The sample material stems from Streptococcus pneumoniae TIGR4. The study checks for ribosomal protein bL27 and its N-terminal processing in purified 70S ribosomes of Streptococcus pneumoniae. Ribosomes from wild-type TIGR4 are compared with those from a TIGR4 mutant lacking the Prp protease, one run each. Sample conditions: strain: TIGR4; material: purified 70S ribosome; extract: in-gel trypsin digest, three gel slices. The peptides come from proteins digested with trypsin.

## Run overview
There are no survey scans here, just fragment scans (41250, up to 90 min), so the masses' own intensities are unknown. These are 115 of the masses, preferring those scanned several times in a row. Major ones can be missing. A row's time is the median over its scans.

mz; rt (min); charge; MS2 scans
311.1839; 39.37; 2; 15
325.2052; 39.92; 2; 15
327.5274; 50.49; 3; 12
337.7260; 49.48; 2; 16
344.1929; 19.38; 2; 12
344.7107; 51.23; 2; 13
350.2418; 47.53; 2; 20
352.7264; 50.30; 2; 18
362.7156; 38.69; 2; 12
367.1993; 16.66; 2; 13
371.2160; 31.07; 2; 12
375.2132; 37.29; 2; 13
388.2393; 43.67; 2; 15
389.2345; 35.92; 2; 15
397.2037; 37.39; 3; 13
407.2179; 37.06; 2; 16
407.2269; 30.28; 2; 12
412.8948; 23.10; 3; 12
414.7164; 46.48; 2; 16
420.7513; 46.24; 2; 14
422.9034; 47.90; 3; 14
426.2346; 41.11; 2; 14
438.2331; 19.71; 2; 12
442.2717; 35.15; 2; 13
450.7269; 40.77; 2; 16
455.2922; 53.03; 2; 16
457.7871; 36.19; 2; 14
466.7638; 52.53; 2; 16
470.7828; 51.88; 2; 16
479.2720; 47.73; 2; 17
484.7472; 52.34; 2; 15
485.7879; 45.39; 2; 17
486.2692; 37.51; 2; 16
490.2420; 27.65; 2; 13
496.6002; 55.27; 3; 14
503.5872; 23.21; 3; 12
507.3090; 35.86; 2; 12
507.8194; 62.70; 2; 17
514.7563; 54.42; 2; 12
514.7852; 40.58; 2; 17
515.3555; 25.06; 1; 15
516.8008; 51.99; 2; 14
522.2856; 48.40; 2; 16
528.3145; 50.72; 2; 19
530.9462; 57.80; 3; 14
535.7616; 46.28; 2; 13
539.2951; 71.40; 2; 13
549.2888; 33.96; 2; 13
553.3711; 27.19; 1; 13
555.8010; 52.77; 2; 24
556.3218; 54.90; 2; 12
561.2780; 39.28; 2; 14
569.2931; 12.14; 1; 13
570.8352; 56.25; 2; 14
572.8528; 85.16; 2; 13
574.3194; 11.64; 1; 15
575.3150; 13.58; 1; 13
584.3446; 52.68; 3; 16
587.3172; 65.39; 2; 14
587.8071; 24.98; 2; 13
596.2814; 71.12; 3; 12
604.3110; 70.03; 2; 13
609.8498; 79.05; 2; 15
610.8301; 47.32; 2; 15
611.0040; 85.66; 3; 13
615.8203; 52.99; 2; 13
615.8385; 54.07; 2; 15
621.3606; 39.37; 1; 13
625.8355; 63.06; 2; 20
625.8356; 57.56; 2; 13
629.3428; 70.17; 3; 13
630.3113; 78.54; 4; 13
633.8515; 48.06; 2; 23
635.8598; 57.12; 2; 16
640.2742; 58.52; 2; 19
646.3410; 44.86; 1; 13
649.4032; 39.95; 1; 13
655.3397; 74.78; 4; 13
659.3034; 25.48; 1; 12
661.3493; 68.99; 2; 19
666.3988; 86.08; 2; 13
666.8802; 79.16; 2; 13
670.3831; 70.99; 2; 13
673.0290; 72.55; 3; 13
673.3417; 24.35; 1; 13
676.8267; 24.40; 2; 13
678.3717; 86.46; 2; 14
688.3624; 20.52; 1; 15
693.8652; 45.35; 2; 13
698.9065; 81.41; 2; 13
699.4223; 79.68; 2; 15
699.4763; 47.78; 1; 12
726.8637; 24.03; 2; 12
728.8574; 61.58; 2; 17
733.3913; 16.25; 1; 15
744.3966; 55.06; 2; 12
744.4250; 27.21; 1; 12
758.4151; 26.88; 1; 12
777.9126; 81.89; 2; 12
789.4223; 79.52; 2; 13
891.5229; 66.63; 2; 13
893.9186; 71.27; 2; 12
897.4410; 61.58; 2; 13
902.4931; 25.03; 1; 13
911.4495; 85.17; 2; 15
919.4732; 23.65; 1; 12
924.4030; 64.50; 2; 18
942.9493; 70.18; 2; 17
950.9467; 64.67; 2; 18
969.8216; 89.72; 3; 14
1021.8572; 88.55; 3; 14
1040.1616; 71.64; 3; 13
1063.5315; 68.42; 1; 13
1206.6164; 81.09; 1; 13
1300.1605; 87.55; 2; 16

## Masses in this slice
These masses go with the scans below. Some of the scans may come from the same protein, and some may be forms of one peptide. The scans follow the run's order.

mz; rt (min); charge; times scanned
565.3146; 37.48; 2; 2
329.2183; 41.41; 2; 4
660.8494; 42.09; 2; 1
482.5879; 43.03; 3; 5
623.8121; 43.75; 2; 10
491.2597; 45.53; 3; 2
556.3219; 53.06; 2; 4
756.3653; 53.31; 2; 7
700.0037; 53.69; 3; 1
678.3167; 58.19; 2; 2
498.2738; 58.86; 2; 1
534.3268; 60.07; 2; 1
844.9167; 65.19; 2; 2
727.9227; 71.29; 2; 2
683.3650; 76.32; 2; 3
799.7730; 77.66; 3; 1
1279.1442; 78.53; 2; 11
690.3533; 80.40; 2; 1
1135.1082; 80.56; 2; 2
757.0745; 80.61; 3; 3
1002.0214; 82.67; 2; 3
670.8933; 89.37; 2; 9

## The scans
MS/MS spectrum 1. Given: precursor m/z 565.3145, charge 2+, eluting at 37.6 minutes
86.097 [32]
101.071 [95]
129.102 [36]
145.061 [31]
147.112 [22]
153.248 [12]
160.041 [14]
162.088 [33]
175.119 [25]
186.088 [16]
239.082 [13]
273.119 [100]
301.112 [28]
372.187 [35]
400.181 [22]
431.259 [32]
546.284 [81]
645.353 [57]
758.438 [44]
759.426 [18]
Assignment: NGTVLQEIQK [85%]
Protein: P-type Cu(+) transporter (ctpA, A0A4J2BPE0)
Identified fragments: 86.097 = imm L/I; 101.071 = imm Q; 129.102 = y1-H2O+; 147.112 = y1+; 273.119 = b3+; 372.187 = b4+; 645.353 = y5+; 758.438 = y6+

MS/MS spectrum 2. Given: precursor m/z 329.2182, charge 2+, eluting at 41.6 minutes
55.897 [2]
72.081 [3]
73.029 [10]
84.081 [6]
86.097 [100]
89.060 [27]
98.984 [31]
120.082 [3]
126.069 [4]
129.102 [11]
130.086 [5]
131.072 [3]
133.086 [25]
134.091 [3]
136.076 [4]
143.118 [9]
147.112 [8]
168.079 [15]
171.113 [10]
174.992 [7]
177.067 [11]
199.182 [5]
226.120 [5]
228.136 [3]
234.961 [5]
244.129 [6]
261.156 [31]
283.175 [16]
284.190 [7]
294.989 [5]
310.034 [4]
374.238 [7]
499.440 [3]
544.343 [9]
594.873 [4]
Assignment: none found

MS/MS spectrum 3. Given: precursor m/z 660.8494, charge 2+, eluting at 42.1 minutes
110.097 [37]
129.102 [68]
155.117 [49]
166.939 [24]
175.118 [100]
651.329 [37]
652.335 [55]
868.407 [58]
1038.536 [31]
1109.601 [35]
Assignment: KKQDGYLSEPR [35%]
Protein: Agglutinin receptor (GM543_12195, A0A6I3U3U2), if the peptide is right
Identified fragments: 175.118 = y1+; 652.335 = prec-NH3++

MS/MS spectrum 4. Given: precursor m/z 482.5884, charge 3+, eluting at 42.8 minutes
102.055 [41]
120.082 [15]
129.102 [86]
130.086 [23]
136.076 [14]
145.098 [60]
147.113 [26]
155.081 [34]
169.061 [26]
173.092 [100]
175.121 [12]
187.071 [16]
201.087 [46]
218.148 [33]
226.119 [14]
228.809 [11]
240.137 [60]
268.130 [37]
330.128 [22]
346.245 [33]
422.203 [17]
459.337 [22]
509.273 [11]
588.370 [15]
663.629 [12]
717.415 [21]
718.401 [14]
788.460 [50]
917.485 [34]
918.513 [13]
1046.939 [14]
Assignment: EGVATAEAEEIKAK [99%]
Protein: Large ribosomal subunit protein bL12 (rplL, P0A471)
Identified fragments: 102.055 = a1+; 129.102 = y1-H2O+; 130.086 = y1-NH3+; 145.098 = int. AT-CO; 147.113 = y1+; 155.081 = int. AT-H2O; 169.061 = b2-H2O+; 173.092 = int. AT; 187.071 = b2+; 201.087 = int. AE; 218.148 = y2+; 268.130 = b3-H2O+; 330.128 = int. EAE; 346.245 = y3+; 459.337 = y4+; 588.370 = y5+; 717.415 = y6+; 788.460 = y7+; 917.485 = y8+

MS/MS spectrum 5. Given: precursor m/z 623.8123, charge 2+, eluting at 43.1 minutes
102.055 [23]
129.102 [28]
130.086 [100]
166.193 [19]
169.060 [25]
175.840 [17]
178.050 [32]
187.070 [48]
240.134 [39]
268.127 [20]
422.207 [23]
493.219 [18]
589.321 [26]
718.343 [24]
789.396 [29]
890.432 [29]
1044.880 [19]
Assignment: EGVATAEAEEIK [90%]
Protein: Large ribosomal subunit protein bL12 (rplL, P0A471)
Identified fragments: 102.055 = a1+; 129.102 = y1-H2O+; 130.086 = y1-NH3+; 169.060 = b2-H2O+; 187.070 = b2+; 268.127 = b3-H2O+; 589.321 = y5+; 789.396 = y7+; 890.432 = y8+

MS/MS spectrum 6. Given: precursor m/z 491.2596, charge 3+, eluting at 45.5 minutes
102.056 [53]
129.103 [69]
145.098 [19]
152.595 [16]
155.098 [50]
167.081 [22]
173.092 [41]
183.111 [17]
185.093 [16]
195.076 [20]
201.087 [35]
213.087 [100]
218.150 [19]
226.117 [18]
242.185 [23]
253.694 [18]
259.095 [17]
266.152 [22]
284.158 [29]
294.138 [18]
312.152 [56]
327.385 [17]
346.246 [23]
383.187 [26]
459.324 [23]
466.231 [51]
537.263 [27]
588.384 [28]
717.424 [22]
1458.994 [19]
Relative to scan 4, the neutral mass is about 26.01 Da heavier. Shared peaks include that scan's y2+, y3+ and y6+. Moved by the same mass: scan 4's b2+ to 213.087.
Assignment: (+26)-EGVATAEAEEIKAK [90%]
Protein: Large ribosomal subunit protein bL12 (rplL, P0A471)
Identified fragments: 102.056 = imm E; 129.103 = y1-H2O+; 145.098 = int. AT-CO; 173.092 = int. AT; 185.093 = a2+; 195.076 = b2-H2O+; 201.087 = int. AE; 213.087 = b2+; 218.150 = y2+; 242.185 = int. IK; 284.158 = a3+; 312.152 = b3+; 346.246 = y3+; 383.187 = b4+; 459.324 = y4+; 466.231 = b5-H2O+; 537.263 = b6-H2O+; 717.424 = y6+

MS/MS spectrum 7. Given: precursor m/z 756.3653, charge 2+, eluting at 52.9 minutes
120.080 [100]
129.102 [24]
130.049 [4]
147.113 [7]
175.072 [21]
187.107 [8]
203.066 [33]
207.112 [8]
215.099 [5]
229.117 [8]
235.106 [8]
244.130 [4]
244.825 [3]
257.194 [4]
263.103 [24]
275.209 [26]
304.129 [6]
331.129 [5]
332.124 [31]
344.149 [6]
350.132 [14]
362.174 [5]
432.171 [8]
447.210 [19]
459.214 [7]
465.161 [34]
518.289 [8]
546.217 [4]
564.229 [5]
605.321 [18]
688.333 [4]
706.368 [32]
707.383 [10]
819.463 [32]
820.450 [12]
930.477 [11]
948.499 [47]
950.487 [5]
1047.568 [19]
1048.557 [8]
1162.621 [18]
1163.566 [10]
Assignment: DSFDVELTSAGDKK [99%]
Protein: Large ribosomal subunit protein bL12 (rplL, P0A471)
Identified fragments: 120.080 = imm F; 129.102 = y1-H2O+; 147.113 = y1+; 175.072 = a2+; 203.066 = b2+; 207.112 = int. SF-CO; 229.117 = int. VE; 235.106 = int. SF; 244.130 = int. DK; 263.103 = int. FD; 275.209 = y2+; 332.124 = b3-H2O+; 350.132 = b3+; 465.161 = b4+; 518.289 = y5+; 546.217 = b5-H2O+; 564.229 = b5+; 605.321 = y6+; 706.368 = y7+; 819.463 = y8+; 930.477 = y9-H2O+; 948.499 = y9+; 1047.568 = y10+

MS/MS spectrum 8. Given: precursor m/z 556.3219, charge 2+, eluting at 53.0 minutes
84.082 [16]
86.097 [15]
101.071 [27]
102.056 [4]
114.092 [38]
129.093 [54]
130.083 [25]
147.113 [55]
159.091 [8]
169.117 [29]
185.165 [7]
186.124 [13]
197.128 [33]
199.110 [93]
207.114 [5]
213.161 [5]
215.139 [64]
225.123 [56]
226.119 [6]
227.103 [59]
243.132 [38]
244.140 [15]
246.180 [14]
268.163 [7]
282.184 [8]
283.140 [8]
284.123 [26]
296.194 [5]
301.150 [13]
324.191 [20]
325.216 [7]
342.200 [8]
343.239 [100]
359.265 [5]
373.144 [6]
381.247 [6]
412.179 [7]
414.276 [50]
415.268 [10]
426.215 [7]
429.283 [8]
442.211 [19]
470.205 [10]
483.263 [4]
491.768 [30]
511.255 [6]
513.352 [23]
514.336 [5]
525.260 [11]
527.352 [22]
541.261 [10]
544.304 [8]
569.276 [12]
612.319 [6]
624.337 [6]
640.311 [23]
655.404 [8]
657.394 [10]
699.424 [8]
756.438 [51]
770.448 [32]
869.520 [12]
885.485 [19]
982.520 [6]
Assignment: ELVDGAPALVK [99%]
Protein: Large ribosomal subunit protein bL12 (rplL, P0A471)
Identified fragments: 84.082 = imm K-NH3; 86.097 = imm L/I; 102.056 = a1+; 130.083 = y1-NH3+; 147.113 = y1+; 215.139 = a2+; 225.123 = b2-H2O+; 226.119 = int. GAP; 243.132 = b2+; 246.180 = y2+; 324.191 = b3-H2O+; 342.200 = b3+; 359.265 = y3+; 381.247 = int. PALV; 527.352 = y5+; 655.404 = y7+; 770.448 = y8+; 869.520 = y9+

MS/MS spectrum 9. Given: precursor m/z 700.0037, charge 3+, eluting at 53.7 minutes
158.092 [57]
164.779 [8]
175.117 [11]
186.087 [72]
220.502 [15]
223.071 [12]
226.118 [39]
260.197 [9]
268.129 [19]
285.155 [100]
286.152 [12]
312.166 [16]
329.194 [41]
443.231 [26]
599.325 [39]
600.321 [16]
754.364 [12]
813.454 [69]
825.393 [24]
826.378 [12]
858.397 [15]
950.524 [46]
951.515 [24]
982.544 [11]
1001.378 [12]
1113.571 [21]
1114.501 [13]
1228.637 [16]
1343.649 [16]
Assignment: NAVVGANEDDYHLTGVNPGR [99%]
Protein: Proline--tRNA ligase (proS, Q97SR1)
Identified fragments: 158.092 = a2+; 175.117 = y1+; 186.087 = b2+; 268.129 = b3-NH3+; 285.155 = b3+; 312.166 = y3-NH3+; 329.194 = y3+; 443.231 = y4+; 599.325 = y6+; 813.454 = y8+; 950.524 = y9+; 1113.571 = y10+; 1343.649 = y12+

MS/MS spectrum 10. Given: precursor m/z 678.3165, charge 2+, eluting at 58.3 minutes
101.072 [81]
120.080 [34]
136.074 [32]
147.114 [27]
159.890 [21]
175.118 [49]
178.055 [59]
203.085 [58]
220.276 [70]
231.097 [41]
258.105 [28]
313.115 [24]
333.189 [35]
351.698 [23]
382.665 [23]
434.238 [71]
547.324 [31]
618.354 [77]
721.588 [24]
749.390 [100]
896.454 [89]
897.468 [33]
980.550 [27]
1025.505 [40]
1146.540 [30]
Assignment: DSQEFMAITSAR [99%]
Protein: Proline--tRNA ligase (proS, Q97SR1)
Identified fragments: 101.072 = imm Q; 120.080 = imm F; 175.118 = y1+; 203.085 = int. MA; 313.115 = b3-H2O+; 333.189 = y3+; 434.238 = y4+; 547.324 = y5+; 618.354 = y6+; 749.390 = y7+; 896.454 = y8+; 1025.505 = y9+

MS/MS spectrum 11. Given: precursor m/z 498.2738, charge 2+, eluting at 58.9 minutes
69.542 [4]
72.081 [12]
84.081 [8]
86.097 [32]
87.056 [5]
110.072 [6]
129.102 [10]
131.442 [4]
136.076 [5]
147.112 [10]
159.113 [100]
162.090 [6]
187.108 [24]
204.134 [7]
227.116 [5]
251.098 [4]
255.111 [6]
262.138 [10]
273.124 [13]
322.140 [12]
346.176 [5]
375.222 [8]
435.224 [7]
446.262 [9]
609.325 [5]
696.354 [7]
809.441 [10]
Assignment: SVLSYALDK [99%]
Protein: tRNA (guanine-N(7)-)-methyltransferase (trmB, P67506)
Identified fragments: 72.081 = imm V; 84.081 = imm K-NH3; 86.097 = imm L/I; 129.102 = y1-H2O+; 136.076 = imm Y; 147.112 = y1+; 159.113 = a2+; 187.108 = b2+; 262.138 = y2+; 322.140 = int. SYA; 375.222 = y3+; 435.224 = int. LSYA; 446.262 = y4+; 609.325 = y5+; 696.354 = y6+; 809.441 = y7+

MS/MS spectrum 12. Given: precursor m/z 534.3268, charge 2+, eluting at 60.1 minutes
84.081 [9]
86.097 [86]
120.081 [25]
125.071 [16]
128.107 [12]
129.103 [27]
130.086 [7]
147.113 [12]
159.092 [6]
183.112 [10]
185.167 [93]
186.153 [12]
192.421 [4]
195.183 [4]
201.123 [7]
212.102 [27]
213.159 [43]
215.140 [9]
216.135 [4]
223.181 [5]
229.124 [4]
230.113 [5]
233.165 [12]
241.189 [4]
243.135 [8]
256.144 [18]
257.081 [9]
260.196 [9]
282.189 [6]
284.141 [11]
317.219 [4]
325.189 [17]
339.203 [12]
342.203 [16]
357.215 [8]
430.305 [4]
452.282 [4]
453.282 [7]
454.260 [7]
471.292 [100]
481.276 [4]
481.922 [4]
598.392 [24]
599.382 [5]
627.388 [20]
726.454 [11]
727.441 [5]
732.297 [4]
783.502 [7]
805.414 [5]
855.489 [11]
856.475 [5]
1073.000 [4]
Assignment: VLEVGVPNIK [99%]
Protein: tRNA (guanine-N(7)-)-methyltransferase (trmB, P67506)
Identified fragments: 84.081 = imm K-NH3; 86.097 = imm L/I; 129.103 = y1-H2O+; 130.086 = y1-NH3+; 147.113 = y1+; 185.167 = a2+; 212.102 = int. PN; 213.159 = b2+; 215.140 = int. LE-CO; 243.135 = int. LE; 260.196 = y2+; 325.189 = int. PNI; 342.203 = b3+; 357.215 = y3-NH3+; 453.282 = y4-H2O+; 454.260 = y4-NH3+; 471.292 = y4+; 627.388 = y6+; 726.454 = y7+; 855.489 = y8+

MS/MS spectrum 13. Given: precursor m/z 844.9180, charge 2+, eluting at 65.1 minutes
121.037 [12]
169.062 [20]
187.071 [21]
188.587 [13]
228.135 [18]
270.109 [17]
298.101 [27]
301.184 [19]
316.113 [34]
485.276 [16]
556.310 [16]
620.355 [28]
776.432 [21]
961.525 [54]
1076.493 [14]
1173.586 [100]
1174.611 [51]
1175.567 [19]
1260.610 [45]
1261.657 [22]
Assignment: EGEISPDGQGVLNFAR [90%]
Protein: Proline--tRNA ligase (proS, Q97SR1)
Identified fragments: 169.062 = b2-H2O+; 187.071 = b2+; 228.135 = int. LN; 270.109 = int. PDG; 298.101 = b3-H2O+; 316.113 = b3+; 620.355 = y5+; 776.432 = y7+; 961.525 = y9+; 1173.586 = y11+; 1260.610 = y12+

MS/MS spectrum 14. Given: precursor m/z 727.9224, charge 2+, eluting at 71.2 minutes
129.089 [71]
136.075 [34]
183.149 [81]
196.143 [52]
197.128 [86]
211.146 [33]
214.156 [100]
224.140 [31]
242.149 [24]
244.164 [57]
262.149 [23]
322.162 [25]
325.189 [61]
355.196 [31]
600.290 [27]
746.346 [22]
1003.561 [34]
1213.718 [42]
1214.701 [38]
Assignment: QLPLNLYQIQPK [90%]
Protein: Proline--tRNA ligase (proS, Q97SR1)
Identified fragments: 136.075 = imm Y; 183.149 = int. LP-CO; 211.146 = int. LP; 214.156 = a2+; 224.140 = b2-H2O+; 242.149 = b2+; 244.164 = y2+; 325.189 = int. PLN; 355.196 = y3-NH3+; 1003.561 = y8+; 1213.718 = y10+

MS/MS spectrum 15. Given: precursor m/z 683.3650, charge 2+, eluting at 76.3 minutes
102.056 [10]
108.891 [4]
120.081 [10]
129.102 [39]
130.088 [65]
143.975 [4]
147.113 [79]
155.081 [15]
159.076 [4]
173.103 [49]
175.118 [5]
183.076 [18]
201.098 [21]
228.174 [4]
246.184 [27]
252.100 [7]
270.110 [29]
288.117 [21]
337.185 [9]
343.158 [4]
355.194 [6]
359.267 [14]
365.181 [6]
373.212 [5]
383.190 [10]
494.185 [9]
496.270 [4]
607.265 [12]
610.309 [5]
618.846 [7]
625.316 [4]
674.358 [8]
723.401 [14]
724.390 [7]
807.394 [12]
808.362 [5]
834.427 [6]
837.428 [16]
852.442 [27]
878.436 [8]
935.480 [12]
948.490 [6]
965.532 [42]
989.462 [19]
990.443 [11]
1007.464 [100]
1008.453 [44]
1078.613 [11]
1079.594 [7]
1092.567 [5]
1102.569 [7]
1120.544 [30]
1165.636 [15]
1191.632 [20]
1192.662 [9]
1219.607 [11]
Assignment: EASILELNDLVK plus a sodium ion in place of a proton (+21.982 Da), site not determined [90%]
Protein: Large ribosomal subunit protein bL12 (rplL, P0A471)
Identified fragments: 102.056 = a1+; 129.102 = y1-H2O+; 130.088 = y1-NH3+; 147.113 = y1+; 159.076 = int. AS; 183.076 = b2-H2O+; 246.184 = y2+; 270.110 = b3-H2O+; 288.117 = b3+; 359.267 = y3+; 383.190 = b4-H2O+; 494.185 = int. ELND(na); 496.270 = y4+; 610.309 = y5+; 618.846 = y11++; 625.316 = b6-H2O+; 674.358 = prec-H2O++; 723.401 = y6+; 834.427 = y7-H2O+; 852.442 = y7+; 948.490 = y8-NH3+; 965.532 = y8+; 989.462 = b9-H2O+; 990.443 = b9-NH3+; 1007.464 = b9+; 1078.613 = y9+; 1120.544 = b10+; 1165.636 = y10+; 1219.607 = b11+

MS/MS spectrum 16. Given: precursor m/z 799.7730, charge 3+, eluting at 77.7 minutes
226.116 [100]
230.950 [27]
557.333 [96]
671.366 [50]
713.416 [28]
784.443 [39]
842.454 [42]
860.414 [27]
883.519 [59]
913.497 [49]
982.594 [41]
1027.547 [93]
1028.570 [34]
Assignment: KGATELLEANPQYVVLNPLEAK [90%]
Protein: tRNA (guanine-N(7)-)-methyltransferase (trmB, P67506)
Identified fragments: 226.116 = int. PQ; 557.333 = y5+; 671.366 = y6+; 713.416 = b7+; 784.443 = y7+; 842.454 = b8+; 883.519 = y8+; 913.497 = b9+; 982.594 = y9+; 1027.547 = b10+

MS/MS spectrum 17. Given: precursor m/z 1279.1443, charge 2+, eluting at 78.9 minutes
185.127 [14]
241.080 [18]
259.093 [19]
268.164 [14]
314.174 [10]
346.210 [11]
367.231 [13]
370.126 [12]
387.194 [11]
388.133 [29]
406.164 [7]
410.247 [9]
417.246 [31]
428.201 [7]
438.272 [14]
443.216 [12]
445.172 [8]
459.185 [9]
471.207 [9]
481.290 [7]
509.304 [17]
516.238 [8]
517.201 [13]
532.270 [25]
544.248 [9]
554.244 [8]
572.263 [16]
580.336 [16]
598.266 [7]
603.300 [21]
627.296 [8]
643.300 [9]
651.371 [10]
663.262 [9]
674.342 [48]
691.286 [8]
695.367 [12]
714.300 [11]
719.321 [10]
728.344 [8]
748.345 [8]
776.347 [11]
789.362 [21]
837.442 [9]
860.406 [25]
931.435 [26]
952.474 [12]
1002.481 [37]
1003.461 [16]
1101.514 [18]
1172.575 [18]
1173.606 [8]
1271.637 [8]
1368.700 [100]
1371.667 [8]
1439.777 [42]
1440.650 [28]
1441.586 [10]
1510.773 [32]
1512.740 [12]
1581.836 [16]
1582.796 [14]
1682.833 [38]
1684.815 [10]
Assignment: AIEEEFGVTAAAPVAVAAADAADAGAAK [99%]
Protein: Large ribosomal subunit protein bL12 (rplL, P0A471)
Identified fragments: 185.127 = b2+; 241.080 = int. EE-H2O; 259.093 = int. EE; 268.164 = int. APV; 314.174 = b3+; 346.210 = y4+; 367.231 = int. PVAV; 388.133 = int. EEE; 417.246 = y5+; 438.272 = int. PVAVA; 443.216 = b4+; 509.304 = int. PVAVAA; 532.270 = y6+; 554.244 = b5-H2O+; 572.263 = b5+; 603.300 = y7+; 674.342 = y8+; 719.321 = b6+; 748.345 = a7+; 776.347 = b7+; 789.362 = y9+; 860.406 = y10+; 931.435 = y11+; 1002.481 = y12+; 1172.575 = y14+; 1271.637 = y15+; 1368.700 = y16+; 1439.777 = y17+; 1510.773 = y18+; 1581.836 = y19+; 1682.833 = y20+

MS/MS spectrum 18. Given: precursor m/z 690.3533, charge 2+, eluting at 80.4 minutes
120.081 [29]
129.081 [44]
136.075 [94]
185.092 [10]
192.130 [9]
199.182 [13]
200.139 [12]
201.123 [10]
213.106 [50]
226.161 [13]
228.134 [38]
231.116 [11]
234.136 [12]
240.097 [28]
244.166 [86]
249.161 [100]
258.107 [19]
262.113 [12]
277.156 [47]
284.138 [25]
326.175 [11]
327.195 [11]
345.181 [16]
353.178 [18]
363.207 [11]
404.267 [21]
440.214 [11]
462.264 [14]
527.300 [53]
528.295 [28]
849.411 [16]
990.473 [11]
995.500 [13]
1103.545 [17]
Assignment: LYLNFSDPWPK [90%]
Protein: tRNA (guanine-N(7)-)-methyltransferase (trmB, P67506)
Identified fragments: 120.081 = imm F; 136.075 = imm Y; 200.139 = int. LN-CO; 228.134 = int. LN; 244.166 = y2+; 249.161 = a2+; 277.156 = b2+; 284.138 = int. PW; 527.300 = y4+; 990.473 = y8+; 1103.545 = y9+

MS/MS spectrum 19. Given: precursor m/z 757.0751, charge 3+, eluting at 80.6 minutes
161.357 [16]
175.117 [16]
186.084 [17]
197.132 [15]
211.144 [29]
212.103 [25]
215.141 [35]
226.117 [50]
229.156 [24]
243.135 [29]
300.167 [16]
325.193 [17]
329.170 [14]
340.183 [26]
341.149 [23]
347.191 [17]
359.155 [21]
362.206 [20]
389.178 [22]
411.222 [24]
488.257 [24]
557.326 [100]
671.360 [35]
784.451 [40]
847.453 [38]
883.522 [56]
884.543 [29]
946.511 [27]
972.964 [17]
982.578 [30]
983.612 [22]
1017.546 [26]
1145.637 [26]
Compared with scan 16, this peptide measures about 128.09 Da lighter. Shared peaks include that scan's y5+, y6+, y7+, y8+ and y9+.
Assignment: GATELLEANPQYVVLNPLEAK [90%]
Protein: tRNA (guanine-N(7)-)-methyltransferase (trmB, P67506)
Identified fragments: 211.144 = int. PL; 212.103 = b3-H2O+; 226.117 = int. PQ; 340.183 = int. PLE; 341.149 = b4-H2O+; 347.191 = y3+; 359.155 = b4+; 362.206 = int. YVV; 389.178 = int. PQY; 411.222 = int. PLEA; 557.326 = y5+; 671.360 = y6+; 784.451 = y7+; 883.522 = y8+; 982.578 = y9+; 1145.637 = y10+

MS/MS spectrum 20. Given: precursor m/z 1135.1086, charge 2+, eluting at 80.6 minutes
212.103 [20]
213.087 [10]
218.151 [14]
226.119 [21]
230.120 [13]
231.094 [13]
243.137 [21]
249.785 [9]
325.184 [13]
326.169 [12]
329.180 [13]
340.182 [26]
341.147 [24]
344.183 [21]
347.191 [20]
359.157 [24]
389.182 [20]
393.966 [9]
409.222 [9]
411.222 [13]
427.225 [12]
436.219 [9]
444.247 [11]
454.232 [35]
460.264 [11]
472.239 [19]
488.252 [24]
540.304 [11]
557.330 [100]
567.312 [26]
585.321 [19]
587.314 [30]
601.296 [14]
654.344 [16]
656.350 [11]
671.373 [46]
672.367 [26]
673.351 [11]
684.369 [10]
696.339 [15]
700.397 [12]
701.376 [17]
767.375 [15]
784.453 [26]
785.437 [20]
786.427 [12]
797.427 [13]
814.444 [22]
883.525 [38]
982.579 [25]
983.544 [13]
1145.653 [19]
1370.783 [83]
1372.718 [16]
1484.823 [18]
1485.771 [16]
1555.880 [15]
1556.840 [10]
Same neutral mass as scan 19, at another charge and at about the same time. The peaks in common include that scan's b4+, y3+, y5+, y6+, y7+, y8+, y9+ and y10+.
Assignment: GATELLEANPQYVVLNPLEAK [99%]
Protein: tRNA (guanine-N(7)-)-methyltransferase (trmB, P67506)
Identified fragments: 212.103 = b3-H2O+; 218.151 = y2+; 226.119 = int. PQ; 243.137 = int. EL; 326.169 = int. TEL-H2O; 329.180 = y3-H2O+; 341.147 = b4-H2O+; 344.183 = int. TEL; 347.191 = y3+; 359.157 = b4+; 389.182 = int. PQY; 411.222 = int. PLEA; 444.247 = a5+; 454.232 = b5-H2O+; 472.239 = b5+; 488.252 = int. PQYV; 540.304 = y5-NH3+; 557.330 = y5+; 567.312 = b6-H2O+; 585.321 = b6+; 654.344 = y6-NH3+; 671.373 = y6+; 784.453 = y7+; 883.525 = y8+; 982.579 = y9+; 1145.653 = y10+; 1370.783 = y12+; 1484.823 = y13+; 1485.771 = b14+

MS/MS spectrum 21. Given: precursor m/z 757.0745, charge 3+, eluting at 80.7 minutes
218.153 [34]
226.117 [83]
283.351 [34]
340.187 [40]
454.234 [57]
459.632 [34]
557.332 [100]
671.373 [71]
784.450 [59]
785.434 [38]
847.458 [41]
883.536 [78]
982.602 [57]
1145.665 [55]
The same neutral mass as scan 20, in a different charge state and at about the same time. Recurring here: scan 20's y2+, y5+, y6+, y7+, y8+ and y10+.
Assignment: GATELLEANPQYVVLNPLEAK [90%]
Protein: tRNA (guanine-N(7)-)-methyltransferase (trmB, P67506)
Identified fragments: 218.153 = y2+; 340.187 = int. PLE; 454.234 = b5-H2O+; 557.332 = y5+; 671.373 = y6+; 784.450 = y7+; 883.536 = y8+; 982.602 = y9+; 1145.665 = y10+

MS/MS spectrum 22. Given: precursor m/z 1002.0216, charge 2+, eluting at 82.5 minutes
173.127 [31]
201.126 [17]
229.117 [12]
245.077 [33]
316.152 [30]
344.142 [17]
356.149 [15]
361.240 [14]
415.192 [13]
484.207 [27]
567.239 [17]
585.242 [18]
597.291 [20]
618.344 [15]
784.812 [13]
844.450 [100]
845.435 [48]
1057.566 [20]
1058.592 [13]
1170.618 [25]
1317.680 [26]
Assignment: SIDEVAAFLNVPEEQTIK [90%]
Protein: Proline--tRNA ligase (proS, Q97SR1)
Identified fragments: 173.127 = a2+; 201.126 = b2+; 229.117 = int. ID; 245.077 = int. DE; 316.152 = b3+; 361.240 = y3+; 484.207 = int. PEEQ; 597.291 = b6-H2O+; 618.344 = y5+; 844.450 = y7+; 1057.566 = y9+; 1170.618 = y10+; 1317.680 = y11+

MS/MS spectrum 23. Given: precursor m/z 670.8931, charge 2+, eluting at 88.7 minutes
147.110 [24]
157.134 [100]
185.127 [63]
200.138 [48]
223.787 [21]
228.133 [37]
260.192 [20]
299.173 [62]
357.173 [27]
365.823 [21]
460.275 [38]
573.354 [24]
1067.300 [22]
Assignment: ALNIENIIAEIK [99%]
Protein: Large ribosomal subunit protein bL12 (rplL, P0A471)
Identified fragments: 147.110 = y1+; 157.134 = a2+; 185.127 = b2+; 200.138 = int. LN-CO; 228.133 = int. LN; 260.192 = y2+; 299.173 = b3+; 357.173 = int. NIE; 460.275 = y4+; 573.354 = y5+

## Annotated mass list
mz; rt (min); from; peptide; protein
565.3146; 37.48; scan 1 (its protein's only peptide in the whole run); NGTVLQEIQK; ctpA (rests on one peptide)
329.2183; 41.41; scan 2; unknown; -
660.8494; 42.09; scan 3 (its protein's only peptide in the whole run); KKQDGYLSEPR (only a guess); Agglutinin receptor (A0A6I3U3U2), if the peptide is right (rests on one peptide)
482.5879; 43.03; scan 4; EGVATAEAEEIKAK; rplL
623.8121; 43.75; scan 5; EGVATAEAEEIK; rplL
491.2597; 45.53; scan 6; (+26)-EGVATAEAEEIKAK; rplL
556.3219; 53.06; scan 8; ELVDGAPALVK; rplL
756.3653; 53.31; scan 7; DSFDVELTSAGDKK; rplL
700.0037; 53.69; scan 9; NAVVGANEDDYHLTGVNPGR; proS
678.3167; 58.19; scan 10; DSQEFMAITSAR; proS
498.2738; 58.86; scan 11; SVLSYALDK; trmB
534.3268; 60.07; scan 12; VLEVGVPNIK; trmB
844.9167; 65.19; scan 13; EGEISPDGQGVLNFAR; proS
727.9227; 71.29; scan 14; QLPLNLYQIQPK; proS
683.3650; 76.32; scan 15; EASILELNDLVK, carrying a sodium ion in place of a proton (+21.982 Da) at an undetermined site; rplL
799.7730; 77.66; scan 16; KGATELLEANPQYVVLNPLEAK; trmB
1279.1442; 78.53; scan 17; AIEEEFGVTAAAPVAVAAADAADAGAAK; rplL
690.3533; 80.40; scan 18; LYLNFSDPWPK; trmB
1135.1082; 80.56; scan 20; GATELLEANPQYVVLNPLEAK; trmB
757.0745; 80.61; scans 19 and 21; GATELLEANPQYVVLNPLEAK; trmB
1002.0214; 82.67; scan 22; SIDEVAAFLNVPEEQTIK; proS
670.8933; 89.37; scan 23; ALNIENIIAEIK; rplL

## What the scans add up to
- Scans 4, 5, 6, 7, 8, 15, 17 and 23: 7 peptides of Large ribosomal subunit protein bL12 (rplL, P0A471). These scans cover residues 2-67 and 87-111 of its 122 residues.
- Scans 9, 10, 13, 14 and 22: 5 peptides of Proline--tRNA ligase (proS, Q97SR1). These scans cover residues 127-138, 206-217, 300-317, 393-412 and 426-441 of its 617 residues.
- Scans 11, 12, 16, 18, 19, 20 and 21: 5 peptides of tRNA (guanine-N(7)-)-methyltransferase (trmB, P67506). These scans cover residues 7-28, 73-91 and 112-122 of its 211 residues.